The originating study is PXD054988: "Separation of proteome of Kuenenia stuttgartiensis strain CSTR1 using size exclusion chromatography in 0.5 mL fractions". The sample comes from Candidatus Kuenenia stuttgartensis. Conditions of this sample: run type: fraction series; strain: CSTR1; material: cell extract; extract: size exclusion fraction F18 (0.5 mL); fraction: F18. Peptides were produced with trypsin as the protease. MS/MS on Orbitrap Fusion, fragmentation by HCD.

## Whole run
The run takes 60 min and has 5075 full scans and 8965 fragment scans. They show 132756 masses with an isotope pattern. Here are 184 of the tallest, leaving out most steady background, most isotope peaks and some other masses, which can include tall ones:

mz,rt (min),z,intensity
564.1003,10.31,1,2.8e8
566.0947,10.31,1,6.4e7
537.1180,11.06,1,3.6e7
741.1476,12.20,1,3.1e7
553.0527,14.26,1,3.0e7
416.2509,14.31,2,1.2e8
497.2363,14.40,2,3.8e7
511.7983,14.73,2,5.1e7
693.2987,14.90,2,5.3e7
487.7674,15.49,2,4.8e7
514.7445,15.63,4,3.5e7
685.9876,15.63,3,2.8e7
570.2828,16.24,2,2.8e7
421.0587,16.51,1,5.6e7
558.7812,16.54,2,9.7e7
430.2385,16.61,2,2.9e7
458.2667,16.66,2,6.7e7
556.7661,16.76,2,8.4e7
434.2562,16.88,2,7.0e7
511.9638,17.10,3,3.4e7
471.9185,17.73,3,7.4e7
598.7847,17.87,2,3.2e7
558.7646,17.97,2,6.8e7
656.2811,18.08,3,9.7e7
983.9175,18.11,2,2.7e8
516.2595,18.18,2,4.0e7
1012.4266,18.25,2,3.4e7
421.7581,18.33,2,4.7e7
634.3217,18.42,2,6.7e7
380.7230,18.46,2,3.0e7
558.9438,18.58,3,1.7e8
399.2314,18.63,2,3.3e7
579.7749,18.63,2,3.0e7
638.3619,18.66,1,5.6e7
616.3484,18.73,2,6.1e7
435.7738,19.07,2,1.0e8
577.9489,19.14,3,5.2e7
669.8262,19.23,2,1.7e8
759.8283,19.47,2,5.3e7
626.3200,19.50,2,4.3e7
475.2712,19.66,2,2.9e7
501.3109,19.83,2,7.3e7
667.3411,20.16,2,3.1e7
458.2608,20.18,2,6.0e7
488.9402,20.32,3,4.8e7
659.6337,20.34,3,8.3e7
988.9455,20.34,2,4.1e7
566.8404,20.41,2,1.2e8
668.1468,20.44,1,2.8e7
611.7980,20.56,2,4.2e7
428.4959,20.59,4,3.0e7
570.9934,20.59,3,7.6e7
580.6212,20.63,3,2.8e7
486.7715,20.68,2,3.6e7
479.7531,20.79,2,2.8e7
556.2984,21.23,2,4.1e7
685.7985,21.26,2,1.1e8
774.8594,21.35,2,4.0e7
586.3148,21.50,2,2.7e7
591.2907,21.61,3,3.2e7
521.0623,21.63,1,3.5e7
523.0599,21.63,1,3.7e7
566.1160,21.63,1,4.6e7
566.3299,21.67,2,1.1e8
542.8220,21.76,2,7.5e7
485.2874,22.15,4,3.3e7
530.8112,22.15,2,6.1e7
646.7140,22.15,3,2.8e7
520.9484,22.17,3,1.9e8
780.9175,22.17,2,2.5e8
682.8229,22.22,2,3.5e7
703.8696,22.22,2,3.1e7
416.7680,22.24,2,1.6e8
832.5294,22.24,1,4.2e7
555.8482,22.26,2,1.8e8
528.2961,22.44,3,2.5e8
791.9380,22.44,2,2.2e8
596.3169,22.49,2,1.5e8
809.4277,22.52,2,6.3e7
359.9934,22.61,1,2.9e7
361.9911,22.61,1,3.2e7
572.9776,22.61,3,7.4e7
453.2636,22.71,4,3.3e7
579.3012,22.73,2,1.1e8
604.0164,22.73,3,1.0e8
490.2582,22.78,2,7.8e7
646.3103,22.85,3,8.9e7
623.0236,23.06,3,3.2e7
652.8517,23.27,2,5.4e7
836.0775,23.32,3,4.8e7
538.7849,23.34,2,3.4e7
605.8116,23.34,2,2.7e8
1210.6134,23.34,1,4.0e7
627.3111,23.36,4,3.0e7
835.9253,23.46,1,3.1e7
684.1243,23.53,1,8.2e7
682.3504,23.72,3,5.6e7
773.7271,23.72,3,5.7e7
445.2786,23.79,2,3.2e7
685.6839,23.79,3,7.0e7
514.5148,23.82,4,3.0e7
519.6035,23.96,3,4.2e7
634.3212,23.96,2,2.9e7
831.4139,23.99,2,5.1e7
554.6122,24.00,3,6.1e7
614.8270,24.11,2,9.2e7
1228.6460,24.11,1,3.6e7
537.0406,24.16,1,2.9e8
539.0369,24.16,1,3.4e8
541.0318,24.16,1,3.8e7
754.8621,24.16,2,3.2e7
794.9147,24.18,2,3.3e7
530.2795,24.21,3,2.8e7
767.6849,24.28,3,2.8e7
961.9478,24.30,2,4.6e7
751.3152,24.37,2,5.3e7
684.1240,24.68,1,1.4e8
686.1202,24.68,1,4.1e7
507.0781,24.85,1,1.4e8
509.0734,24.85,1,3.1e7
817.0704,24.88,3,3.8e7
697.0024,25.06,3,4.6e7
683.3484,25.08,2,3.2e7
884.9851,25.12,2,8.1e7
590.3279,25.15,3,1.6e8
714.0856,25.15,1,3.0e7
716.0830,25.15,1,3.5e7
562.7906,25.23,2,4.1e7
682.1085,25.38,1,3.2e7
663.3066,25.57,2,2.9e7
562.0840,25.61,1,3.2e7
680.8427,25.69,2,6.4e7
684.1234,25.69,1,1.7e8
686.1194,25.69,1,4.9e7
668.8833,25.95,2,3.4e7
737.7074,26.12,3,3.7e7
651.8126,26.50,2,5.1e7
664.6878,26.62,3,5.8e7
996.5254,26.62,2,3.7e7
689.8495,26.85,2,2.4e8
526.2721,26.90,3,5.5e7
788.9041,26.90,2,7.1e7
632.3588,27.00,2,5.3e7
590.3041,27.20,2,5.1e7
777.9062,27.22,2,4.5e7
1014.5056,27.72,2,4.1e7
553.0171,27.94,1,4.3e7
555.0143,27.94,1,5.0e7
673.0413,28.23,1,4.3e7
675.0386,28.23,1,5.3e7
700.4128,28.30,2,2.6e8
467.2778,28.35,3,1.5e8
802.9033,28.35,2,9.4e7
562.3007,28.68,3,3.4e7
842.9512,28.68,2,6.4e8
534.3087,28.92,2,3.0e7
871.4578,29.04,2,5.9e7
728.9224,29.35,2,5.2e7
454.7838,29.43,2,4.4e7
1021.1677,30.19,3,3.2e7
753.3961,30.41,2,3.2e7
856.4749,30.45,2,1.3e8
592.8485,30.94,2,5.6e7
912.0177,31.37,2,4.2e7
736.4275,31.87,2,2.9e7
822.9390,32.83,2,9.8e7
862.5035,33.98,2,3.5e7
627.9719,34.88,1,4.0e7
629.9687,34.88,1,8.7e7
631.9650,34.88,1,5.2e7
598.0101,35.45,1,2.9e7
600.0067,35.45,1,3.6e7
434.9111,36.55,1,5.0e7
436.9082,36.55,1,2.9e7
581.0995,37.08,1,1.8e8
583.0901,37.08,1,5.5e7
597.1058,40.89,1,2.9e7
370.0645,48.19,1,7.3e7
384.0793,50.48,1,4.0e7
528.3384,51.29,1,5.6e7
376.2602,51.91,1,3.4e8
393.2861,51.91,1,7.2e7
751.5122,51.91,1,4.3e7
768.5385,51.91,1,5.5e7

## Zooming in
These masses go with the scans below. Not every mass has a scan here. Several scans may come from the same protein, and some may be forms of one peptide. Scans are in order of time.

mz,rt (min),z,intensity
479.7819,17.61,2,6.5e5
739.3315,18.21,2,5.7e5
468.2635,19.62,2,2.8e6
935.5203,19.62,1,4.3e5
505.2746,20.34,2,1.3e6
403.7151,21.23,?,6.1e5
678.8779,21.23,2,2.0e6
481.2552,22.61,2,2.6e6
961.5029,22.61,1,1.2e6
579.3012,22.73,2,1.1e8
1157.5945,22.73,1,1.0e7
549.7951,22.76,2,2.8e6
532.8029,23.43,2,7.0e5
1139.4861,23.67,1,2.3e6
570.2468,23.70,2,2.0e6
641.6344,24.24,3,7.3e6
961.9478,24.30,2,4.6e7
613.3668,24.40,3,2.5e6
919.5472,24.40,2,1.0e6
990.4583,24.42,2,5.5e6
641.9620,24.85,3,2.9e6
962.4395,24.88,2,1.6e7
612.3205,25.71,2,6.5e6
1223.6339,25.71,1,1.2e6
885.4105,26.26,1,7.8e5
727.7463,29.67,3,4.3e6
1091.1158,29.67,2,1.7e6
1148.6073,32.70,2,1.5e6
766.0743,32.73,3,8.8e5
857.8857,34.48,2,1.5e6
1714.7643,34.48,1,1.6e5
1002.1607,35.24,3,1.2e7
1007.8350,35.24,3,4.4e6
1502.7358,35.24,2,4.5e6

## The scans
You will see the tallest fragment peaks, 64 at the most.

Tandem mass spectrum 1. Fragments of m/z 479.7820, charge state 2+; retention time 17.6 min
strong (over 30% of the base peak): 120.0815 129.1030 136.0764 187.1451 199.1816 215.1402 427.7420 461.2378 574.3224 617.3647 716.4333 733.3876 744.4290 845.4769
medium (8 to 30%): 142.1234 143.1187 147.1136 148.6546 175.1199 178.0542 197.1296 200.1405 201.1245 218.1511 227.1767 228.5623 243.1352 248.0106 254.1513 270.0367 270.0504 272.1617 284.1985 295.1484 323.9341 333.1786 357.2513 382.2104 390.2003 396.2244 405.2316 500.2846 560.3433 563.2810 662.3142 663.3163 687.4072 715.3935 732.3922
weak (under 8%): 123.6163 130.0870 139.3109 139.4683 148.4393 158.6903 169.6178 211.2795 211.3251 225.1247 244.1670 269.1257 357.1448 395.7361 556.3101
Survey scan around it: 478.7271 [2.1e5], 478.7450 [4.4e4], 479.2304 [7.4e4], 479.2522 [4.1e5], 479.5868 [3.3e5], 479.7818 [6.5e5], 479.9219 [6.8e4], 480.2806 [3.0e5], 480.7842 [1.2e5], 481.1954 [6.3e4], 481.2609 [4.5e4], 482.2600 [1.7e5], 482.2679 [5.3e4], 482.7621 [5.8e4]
Match: ITGIIAGGEK (0.99)
Protein: N-acetylmuramic acid 6-phosphate etherase (murQ, Q1Q604, Kuenenia stuttgartiensis)
Peak annotations:
744.4290  y8
215.1402  b2
845.4769  y9
574.3224  y6
187.1451  a2
199.1816  internal II-CO
461.2378  y5
129.1030  y1-H2O
390.2003  y4
254.1513  b3-H2O
147.1136  y1
197.1296  b2-H2O
272.1617  b3
333.1786  y3
227.1767  internal II
284.1985  internal GII
687.4072  y7
130.0870  y1-NH3
556.3101  y6-H2O
244.1670  a3

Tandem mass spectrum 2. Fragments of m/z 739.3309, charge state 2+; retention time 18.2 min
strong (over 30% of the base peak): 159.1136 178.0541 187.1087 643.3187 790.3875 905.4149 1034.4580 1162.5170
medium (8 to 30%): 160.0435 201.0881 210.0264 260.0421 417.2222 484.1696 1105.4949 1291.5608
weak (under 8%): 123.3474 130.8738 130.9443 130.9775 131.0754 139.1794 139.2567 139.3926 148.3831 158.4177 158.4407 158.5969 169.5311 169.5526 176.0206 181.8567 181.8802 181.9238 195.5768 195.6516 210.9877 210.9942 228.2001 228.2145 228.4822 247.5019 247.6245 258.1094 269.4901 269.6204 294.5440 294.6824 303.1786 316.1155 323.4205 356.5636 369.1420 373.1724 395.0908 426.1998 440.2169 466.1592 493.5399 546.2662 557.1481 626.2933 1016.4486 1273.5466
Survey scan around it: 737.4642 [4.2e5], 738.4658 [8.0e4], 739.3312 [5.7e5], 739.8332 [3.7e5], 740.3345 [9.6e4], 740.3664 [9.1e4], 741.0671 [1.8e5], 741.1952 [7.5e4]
Match: SVEGAEDFPENGAR (0.99)
Protein: N-acetylmuramic acid 6-phosphate etherase (murQ, Q1Q604, Kuenenia stuttgartiensis)
Peak annotations:
643.3187  y6
790.3875  y7
159.1136  a2
1034.4580  y9
1162.5170  y11
905.4149  y8
187.1087  b2
1291.5608  y12
1105.4949  y10
417.2222  y4
201.0881  internal AE
1273.5466  y12-H2O
258.1094  internal EGA
546.2662  y5
426.1998  b5-H2O
626.2933  y6-NH3
303.1786  y3
1016.4486  y9-H2O
373.1724  b4
316.1155  internal AED

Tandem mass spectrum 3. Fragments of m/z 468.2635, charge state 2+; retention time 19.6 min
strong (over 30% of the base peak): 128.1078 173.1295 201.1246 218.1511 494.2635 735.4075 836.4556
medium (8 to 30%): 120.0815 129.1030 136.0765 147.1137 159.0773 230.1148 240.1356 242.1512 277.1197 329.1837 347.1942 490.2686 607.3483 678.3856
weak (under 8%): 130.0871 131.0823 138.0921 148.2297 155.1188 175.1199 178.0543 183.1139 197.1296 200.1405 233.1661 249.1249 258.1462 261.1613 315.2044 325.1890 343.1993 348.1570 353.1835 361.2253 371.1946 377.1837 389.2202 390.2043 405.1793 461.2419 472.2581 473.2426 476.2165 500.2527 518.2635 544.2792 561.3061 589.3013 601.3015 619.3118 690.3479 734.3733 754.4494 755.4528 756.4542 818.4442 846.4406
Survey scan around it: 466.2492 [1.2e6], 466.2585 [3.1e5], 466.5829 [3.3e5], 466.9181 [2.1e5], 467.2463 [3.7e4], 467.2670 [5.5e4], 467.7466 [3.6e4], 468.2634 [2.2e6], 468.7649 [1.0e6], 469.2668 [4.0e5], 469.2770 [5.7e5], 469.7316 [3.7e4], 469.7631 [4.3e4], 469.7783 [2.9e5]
Match: VTGALFEAK (0.99)
Protein: N-acetylmuramic acid 6-phosphate etherase (murQ, Q1Q604, Kuenenia stuttgartiensis)
Peak annotations:
735.4075  y7
173.1295  a2
836.4556  y8
494.2635  y4
201.1246  b2
218.1511  y2
607.3483  y5
329.1837  b4
347.1942  y3
242.1512  internal GAL
129.1030  y1-H2O
230.1148  internal TGA
678.3856  y6
277.1197  internal FE
240.1356  b3-H2O
147.1137  y1
159.0773  internal TG
120.0815  F immonium
348.1570  internal FEA
343.1993  internal TGAL
183.1139  b2-H2O
390.2043  internal LFE
261.1613  internal LF
818.4442  y8-H2O
389.2202  internal GALF
130.0871  y1-NH3
200.1405  y2-H2O
233.1661  internal LF-CO
461.2419  internal ALFE
258.1462  b3
131.0823  internal TG-CO
249.1249  internal FE-CO

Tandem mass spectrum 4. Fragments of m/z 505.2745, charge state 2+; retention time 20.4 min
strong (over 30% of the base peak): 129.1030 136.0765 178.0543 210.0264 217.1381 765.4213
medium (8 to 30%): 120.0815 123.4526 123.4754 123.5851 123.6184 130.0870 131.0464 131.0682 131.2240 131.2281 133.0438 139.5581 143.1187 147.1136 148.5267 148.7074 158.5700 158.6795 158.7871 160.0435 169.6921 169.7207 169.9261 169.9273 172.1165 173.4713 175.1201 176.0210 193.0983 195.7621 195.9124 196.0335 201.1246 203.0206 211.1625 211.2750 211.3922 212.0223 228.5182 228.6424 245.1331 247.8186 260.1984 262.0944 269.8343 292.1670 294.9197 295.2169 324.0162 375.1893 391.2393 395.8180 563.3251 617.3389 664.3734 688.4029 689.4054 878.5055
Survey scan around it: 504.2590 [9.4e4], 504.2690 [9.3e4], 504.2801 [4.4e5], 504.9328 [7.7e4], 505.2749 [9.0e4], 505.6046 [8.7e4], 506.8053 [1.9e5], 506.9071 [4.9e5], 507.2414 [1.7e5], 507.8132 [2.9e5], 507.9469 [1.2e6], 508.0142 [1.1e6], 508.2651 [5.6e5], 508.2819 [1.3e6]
Match: MLTTTAMIK (0.99)
Protein: N-acetylmuramic acid 6-phosphate etherase (murQ, Q1Q604, Kuenenia stuttgartiensis)
Peak annotations:
217.1381  a2
765.4213  y7
129.1030  y1-H2O
664.3734  y6
147.1136  y1
878.5055  y8
245.1331  b2
130.0870  y1-NH3
563.3251  y5
375.1893  internal TTTA
391.2393  y3
260.1984  y2

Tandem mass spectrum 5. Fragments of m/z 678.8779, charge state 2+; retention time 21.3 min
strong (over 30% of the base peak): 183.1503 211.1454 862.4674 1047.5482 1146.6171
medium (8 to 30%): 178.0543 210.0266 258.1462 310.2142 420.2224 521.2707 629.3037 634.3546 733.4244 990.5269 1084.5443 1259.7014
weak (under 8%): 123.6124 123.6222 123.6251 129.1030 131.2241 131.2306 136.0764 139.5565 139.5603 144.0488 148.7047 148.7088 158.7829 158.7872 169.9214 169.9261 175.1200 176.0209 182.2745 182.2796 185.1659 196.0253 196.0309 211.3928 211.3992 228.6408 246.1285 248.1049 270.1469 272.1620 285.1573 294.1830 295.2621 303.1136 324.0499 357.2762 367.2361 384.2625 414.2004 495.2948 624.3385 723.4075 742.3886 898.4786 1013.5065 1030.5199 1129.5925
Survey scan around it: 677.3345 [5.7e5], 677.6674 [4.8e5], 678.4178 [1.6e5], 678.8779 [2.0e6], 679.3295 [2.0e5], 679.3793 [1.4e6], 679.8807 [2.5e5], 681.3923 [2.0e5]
Match: PIVGQEVITGSTR (0.99)
Protein: N-acetylmuramic acid 6-phosphate etherase (murQ, Q1Q604, Kuenenia stuttgartiensis)
Peak annotations:
1146.6171  y11
1047.5482  y10
183.1503  a2
211.1454  b2
862.4674  y8
733.4244  y7
634.3546  y6
521.2707  y5
990.5269  y9
310.2142  b3
1259.7014  y12
420.2224  y4
624.3385  b6
1030.5199  y10-NH3
175.1200  y1
1129.5925  y11-NH3
723.4075  b7
495.2948  b5
414.2004  internal VGQE
285.1573  internal VGQ
272.1620  internal ITG
367.2361  b4

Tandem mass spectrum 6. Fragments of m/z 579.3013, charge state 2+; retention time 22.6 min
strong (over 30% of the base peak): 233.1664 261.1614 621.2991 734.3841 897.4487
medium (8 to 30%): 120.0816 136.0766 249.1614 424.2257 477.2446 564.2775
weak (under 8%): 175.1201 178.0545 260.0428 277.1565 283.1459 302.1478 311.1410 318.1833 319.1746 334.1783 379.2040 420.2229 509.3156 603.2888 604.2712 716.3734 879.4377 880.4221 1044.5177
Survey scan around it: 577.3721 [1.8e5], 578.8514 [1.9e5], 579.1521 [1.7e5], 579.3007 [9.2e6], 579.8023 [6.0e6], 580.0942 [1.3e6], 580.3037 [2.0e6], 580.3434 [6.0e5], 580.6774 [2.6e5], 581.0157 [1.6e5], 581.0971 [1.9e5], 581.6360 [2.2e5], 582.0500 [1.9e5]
Match: LFYIGSGTSGR (0.99)
Protein: N-acetylmuramic acid 6-phosphate etherase (murQ, Q1Q604, Kuenenia stuttgartiensis)
Peak annotations:
621.2991  y7
897.4487  y9
734.3841  y8
261.1614  b2
233.1664  a2
136.0766  Y immonium
249.1614  internal YI-CO
424.2257  b3
120.0816  F immonium
564.2775  y6
477.2446  y5
1044.5177  y10
603.2888  y7-H2O
283.1459  internal FY-CO
311.1410  internal FY
277.1565  internal YI
604.2712  y7-NH3
879.4377  y9-H2O
716.3734  y8-H2O
175.1201  y1
420.2229  y4
319.1746  y3
302.1478  y3-NH3
334.1783  internal YIG
880.4221  y9-NH3

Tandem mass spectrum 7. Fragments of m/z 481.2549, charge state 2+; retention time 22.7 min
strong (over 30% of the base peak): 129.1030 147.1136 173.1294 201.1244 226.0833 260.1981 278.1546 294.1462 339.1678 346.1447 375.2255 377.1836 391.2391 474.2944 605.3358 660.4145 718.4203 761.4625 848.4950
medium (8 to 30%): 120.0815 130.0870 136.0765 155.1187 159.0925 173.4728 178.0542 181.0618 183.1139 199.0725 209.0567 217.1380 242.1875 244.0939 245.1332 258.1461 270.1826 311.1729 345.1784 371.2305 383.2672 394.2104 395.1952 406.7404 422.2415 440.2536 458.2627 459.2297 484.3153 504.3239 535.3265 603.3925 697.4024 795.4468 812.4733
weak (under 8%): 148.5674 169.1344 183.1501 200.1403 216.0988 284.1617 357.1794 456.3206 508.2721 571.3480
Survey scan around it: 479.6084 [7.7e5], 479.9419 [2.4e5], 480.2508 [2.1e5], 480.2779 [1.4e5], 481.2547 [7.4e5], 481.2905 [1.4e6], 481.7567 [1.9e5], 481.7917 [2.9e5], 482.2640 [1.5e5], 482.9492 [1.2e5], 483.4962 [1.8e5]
Match: ENLMVDLK (0.99)
Protein: N-acetylmuramic acid 6-phosphate etherase (murQ, Q1Q604, Kuenenia stuttgartiensis)
Peak annotations:
260.1981  y2
605.3358  y5
474.2944  y4
147.1136  y1
375.2255  y3
129.1030  y1-H2O
339.1678  b3-H2O
226.0833  b2-H2O
718.4203  y6
346.1447  internal MVD
244.0939  b2
130.0870  y1-NH3
459.2297  internal LMVD
242.1875  y2-H2O
216.0988  a2
357.1794  b3

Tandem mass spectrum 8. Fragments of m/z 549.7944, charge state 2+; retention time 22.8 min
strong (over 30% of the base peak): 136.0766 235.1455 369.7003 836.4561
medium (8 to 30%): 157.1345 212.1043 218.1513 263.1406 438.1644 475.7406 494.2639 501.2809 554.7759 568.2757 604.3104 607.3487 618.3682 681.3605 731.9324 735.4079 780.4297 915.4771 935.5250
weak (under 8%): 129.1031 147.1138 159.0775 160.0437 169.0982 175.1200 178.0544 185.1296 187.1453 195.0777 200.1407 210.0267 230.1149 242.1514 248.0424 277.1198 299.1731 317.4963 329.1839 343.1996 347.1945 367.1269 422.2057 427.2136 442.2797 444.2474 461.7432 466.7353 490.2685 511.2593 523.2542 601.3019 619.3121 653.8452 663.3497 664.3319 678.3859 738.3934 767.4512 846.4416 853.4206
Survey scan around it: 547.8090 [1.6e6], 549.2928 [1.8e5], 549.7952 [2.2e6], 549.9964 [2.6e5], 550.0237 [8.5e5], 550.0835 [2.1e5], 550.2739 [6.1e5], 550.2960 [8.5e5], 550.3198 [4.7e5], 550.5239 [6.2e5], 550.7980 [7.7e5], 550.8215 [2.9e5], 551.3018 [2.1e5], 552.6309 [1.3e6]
Relative to scan 3, this peptide measures about 163.06 Da heavier. Recurring here: scan 3's y1, y2, y3, y4, y5, y6, y7 and y8.
Match: YVTGALFEAK (0.99)
Protein: N-acetylmuramic acid 6-phosphate etherase (murQ, Q1Q604, Kuenenia stuttgartiensis)
Peak annotations:
836.4561  y8
235.1455  a2
136.0766  Y immonium
735.4079  y7
263.1406  b2
494.2639  y4
218.1513  y2
607.3487  y5
157.1345  internal AL-CO
212.1043  internal TGA-H2O
935.5250  y9
347.1945  y3
678.3859  y6
230.1149  internal TGA
329.1839  y3-H2O
185.1296  internal AL
129.1031  y1-H2O
343.1996  internal TGAL
159.0775  internal TG
200.1407  y2-H2O
147.1138  y1
242.1514  internal GAL
277.1198  internal FE

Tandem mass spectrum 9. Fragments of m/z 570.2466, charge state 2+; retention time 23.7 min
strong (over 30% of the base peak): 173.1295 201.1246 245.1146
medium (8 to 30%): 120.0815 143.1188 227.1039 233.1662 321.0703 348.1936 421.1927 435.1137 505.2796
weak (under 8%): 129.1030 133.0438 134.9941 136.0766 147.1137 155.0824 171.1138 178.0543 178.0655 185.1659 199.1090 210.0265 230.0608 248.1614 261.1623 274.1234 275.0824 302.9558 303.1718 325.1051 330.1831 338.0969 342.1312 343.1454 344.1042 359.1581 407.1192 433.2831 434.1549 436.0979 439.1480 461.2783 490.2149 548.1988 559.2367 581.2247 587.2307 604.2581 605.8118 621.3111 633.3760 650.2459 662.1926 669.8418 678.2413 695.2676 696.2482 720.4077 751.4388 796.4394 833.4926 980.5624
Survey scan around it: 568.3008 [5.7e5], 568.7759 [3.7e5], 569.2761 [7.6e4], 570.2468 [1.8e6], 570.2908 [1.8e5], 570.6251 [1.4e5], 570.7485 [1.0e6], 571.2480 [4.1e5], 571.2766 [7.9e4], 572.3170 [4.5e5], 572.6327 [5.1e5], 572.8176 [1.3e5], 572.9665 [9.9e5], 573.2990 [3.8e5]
Match: TVFIC[Carbamidomethyl]C[Carbamidomethyl]NPE (0.99)
Protein: N-acetylmuramic acid 6-phosphate etherase (murQ, Q1Q604, Kuenenia stuttgartiensis)
Peak annotations:
245.1146  y2
173.1295  a2
201.1246  b2
348.1936  b3
435.1137  internal C[Carbamidomethyl]C[Carbamidomethyl]N
120.0815  F immonium
321.0703  internal C[Carbamidomethyl]C[Carbamidomethyl]
421.1927  internal FIC[Carbamidomethyl]
233.1662  internal FI-CO
227.1039  y2-H2O
133.0438  C(cam) immonium
461.2783  b4
274.1234  internal IC[Carbamidomethyl]
275.0824  internal C[Carbamidomethyl]N
261.1623  internal FI
359.1581  y3
330.1831  b3-H2O
662.1926  y5-NH3
434.1549  internal IC[Carbamidomethyl]C[Carbamidomethyl]
433.2831  a4
548.1988  internal IC[Carbamidomethyl]C[Carbamidomethyl]N
621.3111  b5
581.2247  internal FIC[Carbamidomethyl]C[Carbamidomethyl]
342.1312  y3-NH3

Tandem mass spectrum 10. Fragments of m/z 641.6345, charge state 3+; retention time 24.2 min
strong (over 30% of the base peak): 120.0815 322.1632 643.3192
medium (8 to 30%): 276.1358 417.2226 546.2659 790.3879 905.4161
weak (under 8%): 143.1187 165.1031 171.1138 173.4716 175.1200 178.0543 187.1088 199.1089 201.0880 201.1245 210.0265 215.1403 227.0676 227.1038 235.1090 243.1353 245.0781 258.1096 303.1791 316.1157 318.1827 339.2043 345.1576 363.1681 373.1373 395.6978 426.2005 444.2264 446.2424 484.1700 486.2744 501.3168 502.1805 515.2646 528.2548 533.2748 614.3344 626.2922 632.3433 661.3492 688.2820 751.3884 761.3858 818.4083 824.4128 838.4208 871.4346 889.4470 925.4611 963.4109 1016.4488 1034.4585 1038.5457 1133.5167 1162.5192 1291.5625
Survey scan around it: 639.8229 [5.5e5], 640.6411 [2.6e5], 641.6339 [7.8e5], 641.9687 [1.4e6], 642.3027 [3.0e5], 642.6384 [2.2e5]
Against scan 2, the neutral mass is about 445.23 Da heavier. Recurring here: that scan's y4, y5, y6, y7, y8, y9, y11 and y12. Shifted by that mass: that scan's b2 to 632.3433 (b6 here), b4 to 818.4083 (b8 here).
Match: AVFQSVEGAEDFPENGAR (0.99)
Protein: N-acetylmuramic acid 6-phosphate etherase (murQ, Q1Q604, Kuenenia stuttgartiensis)
Peak annotations:
643.3192  y6
120.0815  F immonium
322.1632  y6 2+
790.3879  y7
417.2226  y4
905.4161  y8
546.2659  y5
276.1358  internal FQ
143.1187  a2
175.1200  y1
1034.4585  y9
626.2922  y6-NH3
171.1138  b2
395.6978  y7 2+
245.0781  internal ED
533.2748  b5
1162.5192  y11
303.1791  y3
614.3344  b6-H2O
227.0676  internal ED-H2O
818.4083  b8
227.1038  internal PE
345.1576  internal FQS-H2O
199.1089  internal PE-CO
373.1373  internal GAED
446.2424  b4
889.4470  b9
515.2646  b5-H2O
632.3433  b6
871.4346  b9-H2O
1016.4488  y9-H2O
363.1681  internal FQS
318.1827  b3
761.3858  b7
1133.5167  b11
1291.5625  y12
316.1157  internal AED
528.2548  y5-H2O
187.1088  internal SV
258.1096  internal EGA
201.0880  internal AE

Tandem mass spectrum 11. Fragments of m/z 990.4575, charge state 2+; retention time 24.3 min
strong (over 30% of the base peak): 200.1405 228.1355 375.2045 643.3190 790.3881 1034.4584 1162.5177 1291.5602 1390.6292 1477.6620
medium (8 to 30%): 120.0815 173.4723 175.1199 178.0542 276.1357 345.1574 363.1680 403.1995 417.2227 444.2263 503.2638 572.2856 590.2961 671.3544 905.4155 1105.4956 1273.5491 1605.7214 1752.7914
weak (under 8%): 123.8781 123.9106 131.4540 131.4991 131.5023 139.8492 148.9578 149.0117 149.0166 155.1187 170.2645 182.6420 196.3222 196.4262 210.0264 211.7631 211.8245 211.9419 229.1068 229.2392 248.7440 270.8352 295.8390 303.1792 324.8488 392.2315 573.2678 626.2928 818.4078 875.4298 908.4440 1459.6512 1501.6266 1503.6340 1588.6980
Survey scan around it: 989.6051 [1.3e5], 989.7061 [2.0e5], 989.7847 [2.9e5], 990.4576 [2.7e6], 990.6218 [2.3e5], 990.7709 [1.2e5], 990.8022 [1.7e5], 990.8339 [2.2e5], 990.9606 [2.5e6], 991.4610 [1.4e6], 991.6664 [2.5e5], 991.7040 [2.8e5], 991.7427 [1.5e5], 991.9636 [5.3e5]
Relative to scan 10, this peptide measures about 57.02 Da heavier. Recurring here: scan 10's y3, y4, y6, y7, y8, y9, y11 and y12. Moved by the same mass: that scan's b2 to 228.1355, b3 to 375.2045, b4 to 503.2638, b5 to 590.2961, b7 to 818.4078.
Match: [Carbamidomethyl]-AVFQSVEGAEDFPENGAR (0.75) or none of these (0.25)
Protein: N-acetylmuramic acid 6-phosphate etherase (murQ, Q1Q604, Kuenenia stuttgartiensis), if the peptide is right
Peak annotations:
200.1405  a2
1162.5177  y11
228.1355  b2
1291.5602  y12
643.3190  y6
790.3881  y7
1477.6620  y14
375.2045  b3
1034.4584  y9
1390.6292  y13
572.2856  b5-H2O
905.4155  y8
276.1357  internal FQ
503.2638  b4
1105.4956  y10
345.1574  internal FQS-H2O
671.3544  b6-H2O
590.2961  b5
1752.7914  y16
1273.5491  y12-H2O
363.1680  internal FQS
1605.7214  y15
417.2227  y4
120.0815  F immonium
175.1199  y1
303.1792  y3
1588.6980  y15-NH3
875.4298  b8
626.2928  y6-NH3
818.4078  b7
1459.6512  y14-H2O
573.2678  b5-NH3

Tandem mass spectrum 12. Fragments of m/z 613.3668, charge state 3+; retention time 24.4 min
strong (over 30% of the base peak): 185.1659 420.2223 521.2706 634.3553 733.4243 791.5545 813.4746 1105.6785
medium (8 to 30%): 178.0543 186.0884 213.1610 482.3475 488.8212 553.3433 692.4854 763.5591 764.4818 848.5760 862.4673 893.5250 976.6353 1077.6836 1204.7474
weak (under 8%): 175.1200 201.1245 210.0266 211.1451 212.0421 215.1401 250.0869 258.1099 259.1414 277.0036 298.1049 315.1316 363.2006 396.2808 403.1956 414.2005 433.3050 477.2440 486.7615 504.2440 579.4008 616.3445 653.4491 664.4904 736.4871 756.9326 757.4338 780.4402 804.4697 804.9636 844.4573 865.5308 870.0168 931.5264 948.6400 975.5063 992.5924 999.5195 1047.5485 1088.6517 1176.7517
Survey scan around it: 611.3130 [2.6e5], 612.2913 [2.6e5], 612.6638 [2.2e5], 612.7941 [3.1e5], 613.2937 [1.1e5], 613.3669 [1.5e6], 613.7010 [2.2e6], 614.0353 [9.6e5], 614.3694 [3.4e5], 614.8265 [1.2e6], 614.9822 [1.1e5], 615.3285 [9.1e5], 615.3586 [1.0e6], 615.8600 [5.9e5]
Compared with scan 5, the neutral mass is about 481.34 Da heavier. Recurring here: that scan's y1, y4, y5, y6, y7, y8 and y10. Shifted by that mass: that scan's b2 to 692.4854 (b6 here), b3 to 791.5545 (b7 here), b4 to 848.5760 (b8 here), b5 to 976.6353 (b9 here), b6 to 1105.6785 (b10 here).
Match: VIIRPIVGQEVITGSTR (0.99)
Protein: N-acetylmuramic acid 6-phosphate etherase (murQ, Q1Q604, Kuenenia stuttgartiensis)
Peak annotations:
634.3553  y6
521.2706  y5
1105.6785  b10
420.2223  y4
733.4243  y7
185.1659  a2
791.5545  b7
813.4746  y15 2+
976.6353  b9
862.4673  y8
692.4854  b6
213.1610  b2
848.5760  b8
1204.7474  b11
553.3433  b10 2+
482.3475  b4
1077.6836  a10
488.8212  b9 2+
186.0884  internal GQ
763.5591  a7
315.1316  internal GQE
804.9636  y15-NH3 2+
175.1200  y1
948.6400  a9
1047.5485  y10
870.0168  y16 2+
1176.7517  a11
363.2006  y3
664.4904  a6
757.4338  y14 2+ isotope
756.9326  y14 2+
804.4697  y15-H2O 2+
215.1401  internal IT
504.2440  y5-NH3
258.1099  internal QE
486.7615  y9-H2O 2+
616.3445  y6-H2O
844.4573  y8-H2O
579.4008  b5
396.2808  b7 2+
414.2005  internal VGQE
259.1414  y2-NH3
1088.6517  b10-NH3
211.1451  internal PI
403.1956  y4-NH3

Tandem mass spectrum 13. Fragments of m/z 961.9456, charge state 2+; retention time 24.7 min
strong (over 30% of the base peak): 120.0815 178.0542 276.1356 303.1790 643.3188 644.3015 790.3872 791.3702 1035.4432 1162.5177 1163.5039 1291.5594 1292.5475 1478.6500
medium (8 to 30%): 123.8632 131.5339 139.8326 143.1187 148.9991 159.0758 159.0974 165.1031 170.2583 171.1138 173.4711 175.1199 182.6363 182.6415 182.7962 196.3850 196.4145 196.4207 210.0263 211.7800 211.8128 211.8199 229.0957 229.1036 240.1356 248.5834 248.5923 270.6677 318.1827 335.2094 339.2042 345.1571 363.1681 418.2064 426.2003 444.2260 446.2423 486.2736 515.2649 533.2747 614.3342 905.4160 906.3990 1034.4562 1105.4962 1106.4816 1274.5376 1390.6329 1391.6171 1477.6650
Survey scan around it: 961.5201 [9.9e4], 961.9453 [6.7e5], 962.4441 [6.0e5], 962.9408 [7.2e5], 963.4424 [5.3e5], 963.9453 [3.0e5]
The same neutral mass as scan 10, at another charge and at about the same time. Recurring here: that scan's y1, y3, y6, y7, y8, y9, y11 and y12.
Match: AVFQSVEGAEDFPENGAR (0.99)
Protein: N-acetylmuramic acid 6-phosphate etherase (murQ, Q1Q604, Kuenenia stuttgartiensis)
Peak annotations:
303.1790  y3
1162.5177  y11
643.3188  y6
120.0815  F immonium
790.3872  y7
1291.5594  y12
1274.5376  y12-NH3
345.1571  internal FQS-H2O
143.1187  a2
318.1827  b3
1477.6650  y14
363.1681  internal FQS
171.1138  b2
1034.4562  y9
533.2747  b5
515.2649  b5-H2O
175.1199  y1
905.4160  y8
614.3342  b6-H2O
446.2423  b4
1390.6329  y13
1105.4962  y10

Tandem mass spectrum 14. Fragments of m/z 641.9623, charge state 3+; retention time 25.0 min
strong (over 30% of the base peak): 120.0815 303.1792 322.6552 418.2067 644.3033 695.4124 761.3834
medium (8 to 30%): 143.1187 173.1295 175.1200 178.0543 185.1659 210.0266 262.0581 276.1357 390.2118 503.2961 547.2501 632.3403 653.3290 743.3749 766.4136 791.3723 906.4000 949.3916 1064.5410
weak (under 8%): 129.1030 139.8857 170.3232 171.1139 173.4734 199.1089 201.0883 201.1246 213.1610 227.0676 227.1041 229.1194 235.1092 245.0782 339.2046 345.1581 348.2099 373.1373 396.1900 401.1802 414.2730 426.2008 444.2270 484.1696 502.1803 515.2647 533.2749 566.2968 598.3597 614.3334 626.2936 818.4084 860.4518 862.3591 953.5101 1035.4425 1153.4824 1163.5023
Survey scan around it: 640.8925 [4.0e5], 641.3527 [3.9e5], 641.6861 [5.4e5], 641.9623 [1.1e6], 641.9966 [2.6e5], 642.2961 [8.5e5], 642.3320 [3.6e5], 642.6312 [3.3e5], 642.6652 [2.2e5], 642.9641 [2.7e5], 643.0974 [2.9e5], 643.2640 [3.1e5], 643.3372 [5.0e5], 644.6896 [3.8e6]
Compared with scan 10, the neutral mass is about 0.98 Da heavier. Recurring here: that scan's b2, b5, b6, b7, b8, y1 and y3. Shifted by that mass, divided by the ion's charge: scan 10's y4 to 418.2067, y5 to 547.2501, y6 to 644.3033, y6 2+ to 322.6552, y7 to 791.3723.
Match: AVFQSVEGAEDFPEN[Deamidated]GAR (0.99)
Protein: N-acetylmuramic acid 6-phosphate etherase (murQ, Q1Q604, Kuenenia stuttgartiensis)
Peak annotations:
644.3033  y6
120.0815  F immonium
322.6552  y6 2+
418.2067  y4
303.1792  y3
761.3834  b7
547.2501  y5
632.3403  b6
906.4000  y8
791.3723  y7
276.1357  internal FQ
175.1200  y1
143.1187  a2
743.3749  b7-H2O
614.3334  b6-H2O
171.1139  b2
245.0782  internal ED
533.2749  b5
201.1246  internal VE-CO
227.1041  internal PE
199.1089  internal PE-CO
626.2936  y6-H2O
818.4084  b8
1035.4425  y9
373.1373  internal GAED
515.2647  b5-H2O
401.1802  y4-NH3
201.0883  internal AE
396.1900  y7 2+
227.0676  internal ED-H2O
1163.5023  y11
229.1194  internal VE

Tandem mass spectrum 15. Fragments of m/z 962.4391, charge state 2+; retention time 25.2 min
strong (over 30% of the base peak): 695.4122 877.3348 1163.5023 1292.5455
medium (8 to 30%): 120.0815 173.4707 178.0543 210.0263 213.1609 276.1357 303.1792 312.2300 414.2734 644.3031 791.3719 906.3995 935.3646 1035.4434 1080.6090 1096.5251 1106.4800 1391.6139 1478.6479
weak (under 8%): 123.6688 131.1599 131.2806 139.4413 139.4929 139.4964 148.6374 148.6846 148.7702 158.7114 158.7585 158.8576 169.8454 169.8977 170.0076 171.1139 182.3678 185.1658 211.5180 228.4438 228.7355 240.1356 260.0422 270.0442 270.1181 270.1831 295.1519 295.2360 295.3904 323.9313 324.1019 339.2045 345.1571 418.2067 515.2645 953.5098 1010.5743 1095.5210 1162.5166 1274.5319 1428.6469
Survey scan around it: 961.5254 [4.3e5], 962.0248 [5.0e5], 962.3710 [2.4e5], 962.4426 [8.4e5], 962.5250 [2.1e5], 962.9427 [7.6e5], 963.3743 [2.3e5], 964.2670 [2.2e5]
Same neutral mass as scan 14, in a different charge state and at about the same time. The peaks in common include that scan's b2, y3, y4, y6, y7, y8, y9 and y11.
Match: AVFQSVEGAEDFPEN[Deamidated]GAR (0.99)
Protein: N-acetylmuramic acid 6-phosphate etherase (murQ, Q1Q604, Kuenenia stuttgartiensis)
Peak annotations:
1163.5023  y11
1292.5455  y12
644.3031  y6
791.3719  y7
1478.6479  y14
303.1792  y3
1391.6139  y13
1035.4434  y9
906.3995  y8
120.0815  F immonium
1106.4800  y10
418.2067  y4
1274.5319  y12-H2O
171.1139  b2
515.2645  b5-H2O

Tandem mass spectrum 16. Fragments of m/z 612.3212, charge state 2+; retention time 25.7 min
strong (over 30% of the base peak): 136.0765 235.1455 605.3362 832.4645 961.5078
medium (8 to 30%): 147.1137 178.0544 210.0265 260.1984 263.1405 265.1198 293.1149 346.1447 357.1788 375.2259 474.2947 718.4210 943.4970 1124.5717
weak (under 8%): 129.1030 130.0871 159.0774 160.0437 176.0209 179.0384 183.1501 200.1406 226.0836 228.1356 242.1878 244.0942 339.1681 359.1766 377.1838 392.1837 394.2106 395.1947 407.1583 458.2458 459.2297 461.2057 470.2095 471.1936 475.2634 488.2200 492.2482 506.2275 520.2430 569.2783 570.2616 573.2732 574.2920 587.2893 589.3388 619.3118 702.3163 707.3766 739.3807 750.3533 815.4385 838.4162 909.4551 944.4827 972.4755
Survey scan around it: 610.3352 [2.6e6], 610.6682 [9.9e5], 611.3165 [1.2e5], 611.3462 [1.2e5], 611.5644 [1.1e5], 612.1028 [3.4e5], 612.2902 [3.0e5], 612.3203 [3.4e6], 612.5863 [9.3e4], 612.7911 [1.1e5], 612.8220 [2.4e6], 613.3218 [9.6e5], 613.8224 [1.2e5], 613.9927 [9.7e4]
Relative to scan 7, this peptide measures about 262.13 Da heavier. The peaks in common include scan 7's y1, y2, y3, y4, y5 and y6. Moved by the same mass: that scan's b2 to 506.2275 (b4 here), b3 to 619.3118 (b5 here).
Match: VYENLMVDLK (0.99)
Protein: N-acetylmuramic acid 6-phosphate etherase (murQ, Q1Q604, Kuenenia stuttgartiensis)
Peak annotations:
235.1455  a2
136.0765  Y immonium
961.5078  y8
832.4645  y7
605.3362  y5
1124.5717  y9
263.1405  b2
260.1984  y2
375.2259  y3
474.2947  y4
718.4210  y6
943.4970  y8-H2O
357.1788  internal ENL
147.1137  y1
293.1149  internal YE
265.1198  internal YE-CO
346.1447  internal MVD
129.1030  y1-H2O
407.1583  internal YEN
488.2200  b4-H2O
339.1681  internal ENL-H2O
244.0942  internal EN
944.4827  y8-NH3
359.1766  internal NLM
520.2430  internal YENL
459.2297  internal LMVD
228.1356  internal NL
392.1837  b3
130.0871  y1-NH3
815.4385  y7-NH3
619.3118  b5
242.1878  y2-H2O
200.1406  internal NL-CO
458.2458  internal NLMV
506.2275  b4
750.3533  b6
226.0836  internal EN-H2O

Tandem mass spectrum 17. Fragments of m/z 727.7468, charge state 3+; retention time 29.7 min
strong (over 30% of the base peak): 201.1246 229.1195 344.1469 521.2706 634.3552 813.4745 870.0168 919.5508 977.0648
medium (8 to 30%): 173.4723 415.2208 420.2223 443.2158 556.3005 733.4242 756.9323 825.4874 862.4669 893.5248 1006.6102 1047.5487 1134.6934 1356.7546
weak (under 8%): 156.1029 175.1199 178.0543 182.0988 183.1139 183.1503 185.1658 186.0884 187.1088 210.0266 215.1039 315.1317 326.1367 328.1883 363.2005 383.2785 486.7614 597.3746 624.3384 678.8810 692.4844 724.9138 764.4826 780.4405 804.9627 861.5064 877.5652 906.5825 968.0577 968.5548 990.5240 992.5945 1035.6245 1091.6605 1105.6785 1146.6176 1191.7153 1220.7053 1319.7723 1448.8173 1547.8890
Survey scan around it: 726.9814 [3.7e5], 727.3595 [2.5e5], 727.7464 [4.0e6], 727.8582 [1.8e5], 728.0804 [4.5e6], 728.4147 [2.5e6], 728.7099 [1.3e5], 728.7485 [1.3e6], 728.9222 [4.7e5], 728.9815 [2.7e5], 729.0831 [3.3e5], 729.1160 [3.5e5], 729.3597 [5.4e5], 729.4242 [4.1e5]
Compared with scan 12, the neutral mass is about 343.14 Da heavier. Shared peaks include that scan's y5, y6, y7, y8, y10, y14 2+, y15 2+ and y16 2+. Shifted by that mass: that scan's b2 to 556.3005 (b5 here), b4 to 825.4874 (b7 here), b6 to 1035.6245 (b9 here), b7 to 1134.6934 (b10 here), b8 to 1191.7153 (b11 here).
Match: DIDVIIRPIVGQEVITGSTR (0.99)
Protein: N-acetylmuramic acid 6-phosphate etherase (murQ, Q1Q604, Kuenenia stuttgartiensis)
Peak annotations:
977.0648  y18 2+
201.1246  a2
870.0168  y16 2+
344.1469  b3
813.4745  y15 2+
634.3552  y6
521.2706  y5
919.5508  y17 2+
229.1195  b2
443.2158  b4
733.4242  y7
756.9323  y14 2+
420.2223  y4
862.4669  y8
825.4874  b7
1047.5487  y10
1134.6934  b10
415.2208  a4
1356.7546  y13
556.3005  b5
1448.8173  b13
1035.6245  b9
968.5548  y18-NH3 2+
187.1088  internal DV-CO
861.5064  y16-NH3 2+
1191.7153  b11
1319.7723  b12
175.1199  y1
1146.6176  y11
215.1039  internal DV
990.5240  y9
328.1883  internal IDV
186.0884  internal GQ
315.1317  internal GQE
678.8810  y13 2+
804.9627  y15-NH3 2+
624.3384  internal PIVGQE
383.2785  internal IIR
486.7614  y9-H2O 2+
724.9138  b13 2+
326.1367  b3-H2O
968.0577  y18-H2O 2+
363.2005  y3
1547.8890  b14

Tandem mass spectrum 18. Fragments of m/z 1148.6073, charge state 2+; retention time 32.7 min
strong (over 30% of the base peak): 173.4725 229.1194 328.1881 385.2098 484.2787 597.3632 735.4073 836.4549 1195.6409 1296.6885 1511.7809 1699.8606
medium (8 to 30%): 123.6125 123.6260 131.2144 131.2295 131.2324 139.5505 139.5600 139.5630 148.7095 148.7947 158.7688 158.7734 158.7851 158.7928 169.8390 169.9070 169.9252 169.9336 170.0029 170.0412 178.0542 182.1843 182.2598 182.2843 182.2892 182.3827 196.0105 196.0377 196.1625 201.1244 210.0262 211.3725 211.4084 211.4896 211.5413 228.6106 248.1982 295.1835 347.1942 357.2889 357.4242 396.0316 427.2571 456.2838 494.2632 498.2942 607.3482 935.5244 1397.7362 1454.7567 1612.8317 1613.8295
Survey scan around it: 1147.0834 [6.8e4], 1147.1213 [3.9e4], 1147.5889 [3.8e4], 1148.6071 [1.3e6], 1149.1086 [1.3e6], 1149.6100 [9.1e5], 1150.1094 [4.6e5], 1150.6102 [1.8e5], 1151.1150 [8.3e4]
Relative to scan 8, the neutral mass is about 1197.63 Da heavier. The peaks in common include that scan's y3, y4, y5, y7, y8 and y9.
Match: DIVVGISTGGTTPYVTGALFEAK (0.99)
Protein: N-acetylmuramic acid 6-phosphate etherase (murQ, Q1Q604, Kuenenia stuttgartiensis)
Peak annotations:
1195.6409  y11
484.2787  b5
328.1881  b3
229.1194  b2
836.4549  y8
1511.7809  y15
1699.8606  y17
597.3632  b6
1296.6885  y12
735.4073  y7
494.2632  y4
201.1244  a2
1454.7567  y14
427.2571  b4
456.2838  a5
607.3482  y5
935.5244  y9
1613.8295  y16 isotope
1397.7362  y13
347.1942  y3
1612.8317  y16

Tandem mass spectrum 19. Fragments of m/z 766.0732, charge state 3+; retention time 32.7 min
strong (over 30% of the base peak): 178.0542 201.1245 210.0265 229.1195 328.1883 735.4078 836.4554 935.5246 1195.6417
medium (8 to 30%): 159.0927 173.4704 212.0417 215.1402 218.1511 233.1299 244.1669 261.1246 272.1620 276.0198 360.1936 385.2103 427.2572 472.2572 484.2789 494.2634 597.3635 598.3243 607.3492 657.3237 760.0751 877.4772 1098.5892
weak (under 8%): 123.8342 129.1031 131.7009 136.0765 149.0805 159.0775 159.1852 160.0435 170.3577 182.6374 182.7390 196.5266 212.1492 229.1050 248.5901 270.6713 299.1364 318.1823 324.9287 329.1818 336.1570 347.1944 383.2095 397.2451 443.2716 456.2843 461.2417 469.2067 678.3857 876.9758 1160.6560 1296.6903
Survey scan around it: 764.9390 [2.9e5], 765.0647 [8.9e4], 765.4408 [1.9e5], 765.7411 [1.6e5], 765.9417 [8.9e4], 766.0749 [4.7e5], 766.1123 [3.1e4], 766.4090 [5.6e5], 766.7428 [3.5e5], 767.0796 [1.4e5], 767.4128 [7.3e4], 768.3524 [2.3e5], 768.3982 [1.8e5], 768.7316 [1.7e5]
The same neutral mass as scan 18, at another charge and at about the same time. Recurring here: that scan's y3, y4, y5, y7, y8, y9, y11 and y12.
Match: DIVVGISTGGTTPYVTGALFEAK (0.99)
Protein: N-acetylmuramic acid 6-phosphate etherase (murQ, Q1Q604, Kuenenia stuttgartiensis)
Peak annotations:
229.1195  b2
1195.6417  y11
836.4554  y8
328.1883  b3
201.1245  a2
935.5246  y9
735.4078  y7
484.2789  b5
233.1299  internal PY-CO
261.1246  internal PY
598.3243  y11 2+
494.2634  y4
1098.5892  y10
218.1511  y2
760.0751  precursor-H2O 3+
607.3492  y5
597.3635  b6
360.1936  internal PYV
427.2572  b4
347.1944  y3
1296.6903  y12
129.1031  y1-H2O
678.3857  y6
136.0765  Y immonium
461.2417  internal TPYV
456.2843  a5
159.0775  internal TG
329.1818  y3-H2O

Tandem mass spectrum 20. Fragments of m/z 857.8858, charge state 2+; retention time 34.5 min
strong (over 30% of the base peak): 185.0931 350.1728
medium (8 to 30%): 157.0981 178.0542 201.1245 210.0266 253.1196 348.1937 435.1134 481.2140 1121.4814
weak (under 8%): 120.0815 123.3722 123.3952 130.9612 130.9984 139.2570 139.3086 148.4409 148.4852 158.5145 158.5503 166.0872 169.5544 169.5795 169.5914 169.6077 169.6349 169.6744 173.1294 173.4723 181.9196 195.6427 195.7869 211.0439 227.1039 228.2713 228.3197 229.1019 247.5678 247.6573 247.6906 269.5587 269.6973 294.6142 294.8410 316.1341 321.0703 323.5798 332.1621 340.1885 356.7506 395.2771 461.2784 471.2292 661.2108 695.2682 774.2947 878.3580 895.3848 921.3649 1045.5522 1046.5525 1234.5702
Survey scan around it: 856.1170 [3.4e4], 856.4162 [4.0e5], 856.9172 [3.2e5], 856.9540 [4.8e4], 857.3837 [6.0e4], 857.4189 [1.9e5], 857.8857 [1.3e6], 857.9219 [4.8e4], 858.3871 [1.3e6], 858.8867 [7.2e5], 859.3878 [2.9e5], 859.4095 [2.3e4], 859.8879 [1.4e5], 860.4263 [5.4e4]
Relative to scan 9, the neutral mass is about 575.28 Da heavier. The peaks in common include scan 9's b2, b3 and b4.
Match: TVFIC[Carbamidomethyl]C[Carbamidomethyl]NPEIMPSF (0.99)
Protein: N-acetylmuramic acid 6-phosphate etherase (murQ, Q1Q604, Kuenenia stuttgartiensis)
Peak annotations:
350.1728  y3
185.0931  internal PS
253.1196  y2
481.2140  y4
157.0981  internal PS-CO
201.1245  b2
1121.4814  b9
348.1937  b3
435.1134  internal C[Carbamidomethyl]C[Carbamidomethyl]N
895.3848  b7
173.1294  a2
340.1885  internal PEI
316.1341  internal MPS
878.3580  b7-NH3
120.0815  F immonium
1234.5702  b10
166.0872  y1
332.1621  y3-H2O
227.1039  internal PE
229.1019  internal MP
321.0703  internal C[Carbamidomethyl]C[Carbamidomethyl]
461.2784  b4
471.2292  internal PEIM

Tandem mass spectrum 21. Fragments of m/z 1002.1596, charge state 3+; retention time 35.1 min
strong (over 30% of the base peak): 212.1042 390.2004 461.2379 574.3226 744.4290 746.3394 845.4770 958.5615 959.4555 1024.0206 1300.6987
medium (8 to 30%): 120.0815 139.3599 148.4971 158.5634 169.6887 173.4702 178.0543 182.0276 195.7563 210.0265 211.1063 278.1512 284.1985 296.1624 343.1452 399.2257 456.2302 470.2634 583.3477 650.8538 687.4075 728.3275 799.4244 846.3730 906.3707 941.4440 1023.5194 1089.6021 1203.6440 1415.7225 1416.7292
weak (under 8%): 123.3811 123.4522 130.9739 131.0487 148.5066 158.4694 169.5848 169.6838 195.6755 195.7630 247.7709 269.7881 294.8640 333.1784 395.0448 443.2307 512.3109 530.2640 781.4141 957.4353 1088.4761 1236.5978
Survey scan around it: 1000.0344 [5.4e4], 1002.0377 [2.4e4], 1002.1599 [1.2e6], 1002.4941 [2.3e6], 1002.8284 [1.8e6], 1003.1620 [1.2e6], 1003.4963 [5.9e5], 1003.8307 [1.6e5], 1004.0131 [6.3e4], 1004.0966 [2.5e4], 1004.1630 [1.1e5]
Compared with scan 1, this peptide measures about 2045.91 Da heavier. The peaks in common include that scan's y3, y4, y5, y6, y7, y8 and y9.
Match: LGILDASEC[Carbamidomethyl]PPTFSTDPNMITGIIAGGEK (0.99)
Protein: N-acetylmuramic acid 6-phosphate etherase (murQ, Q1Q604, Kuenenia stuttgartiensis)
Peak annotations:
845.4770  y9
1300.6987  y13
1024.0206  y20 2+ isotope
958.5615  y10
744.4290  y8
574.3226  y6
461.2379  y5
390.2004  y4
212.1042  internal PN
959.4555  b9
343.1452  internal PNM
1023.5194  y20 2+
650.8538  y13 2+
1089.6021  y11
284.1985  b3
120.0815  F immonium
278.1512  internal PPT-H2O
941.4440  b9-H2O
583.3477  b6
296.1624  internal PPT
1416.7292  y14 isotope
1203.6440  y12
456.2302  internal PNMI
1415.7225  y14
799.4244  b8
687.4075  y7
399.2257  internal GILD
443.2307  y5-H2O
512.3109  b5
530.2640  internal PPTFS
333.1784  y3
781.4141  b8-H2O
1236.5978  b12-H2O

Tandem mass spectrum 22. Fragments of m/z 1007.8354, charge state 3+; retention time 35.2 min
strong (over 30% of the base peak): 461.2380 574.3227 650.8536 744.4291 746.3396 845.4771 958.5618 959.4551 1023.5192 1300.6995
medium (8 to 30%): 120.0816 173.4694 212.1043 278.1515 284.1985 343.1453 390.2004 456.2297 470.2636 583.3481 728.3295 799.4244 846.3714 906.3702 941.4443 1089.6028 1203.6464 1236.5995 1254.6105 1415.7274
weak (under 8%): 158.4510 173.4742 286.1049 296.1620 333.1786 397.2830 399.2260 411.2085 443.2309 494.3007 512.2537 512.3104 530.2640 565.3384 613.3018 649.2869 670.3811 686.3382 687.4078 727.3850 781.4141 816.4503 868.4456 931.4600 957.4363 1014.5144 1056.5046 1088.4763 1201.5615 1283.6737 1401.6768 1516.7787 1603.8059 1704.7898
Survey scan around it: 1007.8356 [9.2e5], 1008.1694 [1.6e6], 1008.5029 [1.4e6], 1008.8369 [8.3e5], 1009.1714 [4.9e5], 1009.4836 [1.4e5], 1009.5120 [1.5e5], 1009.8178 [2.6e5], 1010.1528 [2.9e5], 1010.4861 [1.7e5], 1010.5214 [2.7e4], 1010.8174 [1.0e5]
Match: LGILDASEC[Carbamidomethyl]PP[Oxidation]TFSTDPNMITGIIAGGEK isolated at M+1 (0.60) or LGILDASEC[Carbamidomethyl]P[Oxidation]PTFSTDPNMITGIIAGGEK isolated at M+1 (0.25)
Protein: N-acetylmuramic acid 6-phosphate etherase (murQ, Q1Q604, Kuenenia stuttgartiensis)
Peak annotations under the best match:
845.4771  y9
1300.6995  y13
958.5618  y10
744.4291  y8
959.4551  b9
574.3227  y6
461.2380  y5
650.8536  y13 2+
212.1043  internal PN
390.2004  y4
1089.6028  y11
343.1453  internal PNM
284.1985  b3
120.0816  F immonium
1203.6464  y12
1415.7274  y14
941.4443  b9-H2O
583.3481  b6
799.4244  b8
456.2297  internal PNMI
687.4078  y7
931.4600  a9
494.3007  b5-H2O
781.4141  b8-H2O
1603.8059  y16
512.3104  b5
333.1786  y3
1283.6737  y13-NH3
565.3384  b6-H2O
443.2309  y5-H2O
670.3811  b7
399.2260  internal GILD
1056.5046  b10
1516.7787  y15
397.2830  b4

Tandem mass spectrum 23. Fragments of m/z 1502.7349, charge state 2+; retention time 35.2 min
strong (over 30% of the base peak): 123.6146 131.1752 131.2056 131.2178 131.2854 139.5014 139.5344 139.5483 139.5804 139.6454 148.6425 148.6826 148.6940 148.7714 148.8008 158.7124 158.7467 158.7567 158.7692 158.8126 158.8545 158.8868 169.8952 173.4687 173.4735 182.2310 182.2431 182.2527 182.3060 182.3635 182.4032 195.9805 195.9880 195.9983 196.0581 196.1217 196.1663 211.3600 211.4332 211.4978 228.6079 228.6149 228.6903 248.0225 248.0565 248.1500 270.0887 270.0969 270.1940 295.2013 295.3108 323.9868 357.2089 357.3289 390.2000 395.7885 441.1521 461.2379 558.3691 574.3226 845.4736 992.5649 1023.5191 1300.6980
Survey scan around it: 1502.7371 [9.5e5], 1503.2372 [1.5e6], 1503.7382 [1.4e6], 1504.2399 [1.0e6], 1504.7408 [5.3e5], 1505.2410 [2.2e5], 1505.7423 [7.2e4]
Same neutral mass as scan 21, at another charge and at about the same time. Recurring here: scan 21's y4, y5, y6, y9, y13 and y20 2+.
Match: LGILDASEC[Carbamidomethyl]PPTFSTDPNMITGIIAGGEK (0.60) or none of these (0.40)
Protein: N-acetylmuramic acid 6-phosphate etherase (murQ, Q1Q604, Kuenenia stuttgartiensis), if the peptide is right
Peak annotations:
1300.6980  y13
845.4736  y9
461.2379  y5
1023.5191  y20 2+
574.3226  y6
390.2000  y4

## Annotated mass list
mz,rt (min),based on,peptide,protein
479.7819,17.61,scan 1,ITGIIAGGEK,murQ
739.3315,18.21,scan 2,SVEGAEDFPENGAR,murQ
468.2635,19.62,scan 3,VTGALFEAK,murQ
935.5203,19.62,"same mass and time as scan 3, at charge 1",VTGALFEAK,murQ
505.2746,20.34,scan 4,MLTTTAMIK,murQ
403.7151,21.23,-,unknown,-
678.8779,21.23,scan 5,PIVGQEVITGSTR,murQ
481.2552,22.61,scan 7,ENLMVDLK,murQ
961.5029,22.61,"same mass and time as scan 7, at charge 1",ENLMVDLK,murQ
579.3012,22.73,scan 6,LFYIGSGTSGR,murQ
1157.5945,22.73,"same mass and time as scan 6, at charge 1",LFYIGSGTSGR,murQ
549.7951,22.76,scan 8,YVTGALFEAK,murQ
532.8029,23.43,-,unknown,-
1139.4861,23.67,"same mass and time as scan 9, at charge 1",TVFIC[Carbamidomethyl]C[Carbamidomethyl]NPE,murQ
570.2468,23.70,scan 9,TVFIC[Carbamidomethyl]C[Carbamidomethyl]NPE,murQ
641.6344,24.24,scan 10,AVFQSVEGAEDFPENGAR,murQ
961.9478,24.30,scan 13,AVFQSVEGAEDFPENGAR,murQ
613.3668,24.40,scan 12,VIIRPIVGQEVITGSTR,murQ
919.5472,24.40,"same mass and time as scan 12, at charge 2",VIIRPIVGQEVITGSTR,murQ
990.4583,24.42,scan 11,[Carbamidomethyl]-AVFQSVEGAEDFPENGAR (uncertain),"murQ, if the peptide is right"
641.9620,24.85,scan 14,AVFQSVEGAEDFPEN[Deamidated]GAR,murQ
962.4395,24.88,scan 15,AVFQSVEGAEDFPEN[Deamidated]GAR,murQ
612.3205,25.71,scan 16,VYENLMVDLK,murQ
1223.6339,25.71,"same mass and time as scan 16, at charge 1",VYENLMVDLK,murQ
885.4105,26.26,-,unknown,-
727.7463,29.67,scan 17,DIDVIIRPIVGQEVITGSTR,murQ
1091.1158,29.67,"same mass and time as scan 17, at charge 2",DIDVIIRPIVGQEVITGSTR,murQ
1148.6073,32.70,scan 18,DIVVGISTGGTTPYVTGALFEAK,murQ
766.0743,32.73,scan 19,DIVVGISTGGTTPYVTGALFEAK,murQ
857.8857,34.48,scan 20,TVFIC[Carbamidomethyl]C[Carbamidomethyl]NPEIMPSF,murQ
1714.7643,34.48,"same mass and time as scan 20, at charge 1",TVFIC[Carbamidomethyl]C[Carbamidomethyl]NPEIMPSF,murQ
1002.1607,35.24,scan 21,LGILDASEC[Carbamidomethyl]PPTFSTDPNMITGIIAGGEK,murQ
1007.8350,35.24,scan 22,LGILDASEC[Carbamidomethyl]PP[Oxidation]TFSTDPNMITGIIAGGEK isolated at M+1 (site uncertain),murQ
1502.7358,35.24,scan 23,LGILDASEC[Carbamidomethyl]PPTFSTDPNMITGIIAGGEK (uncertain),"murQ, if the peptide is right"

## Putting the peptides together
- Scans 1, 2, 3, 4, 5, 6, 7, 8, 9, 10, 12, 13, 14, 15, 16, 17, 18, 19, 20, 21 and 22: 16 peptides of N-acetylmuramic acid 6-phosphate etherase (murQ, Q1Q604, Kuenenia stuttgartiensis). These scans cover residues 81-138, 149-171, 177-210, 223-231 and 235-244 of its 313 residues. Scans 11 and 23 may belong here too.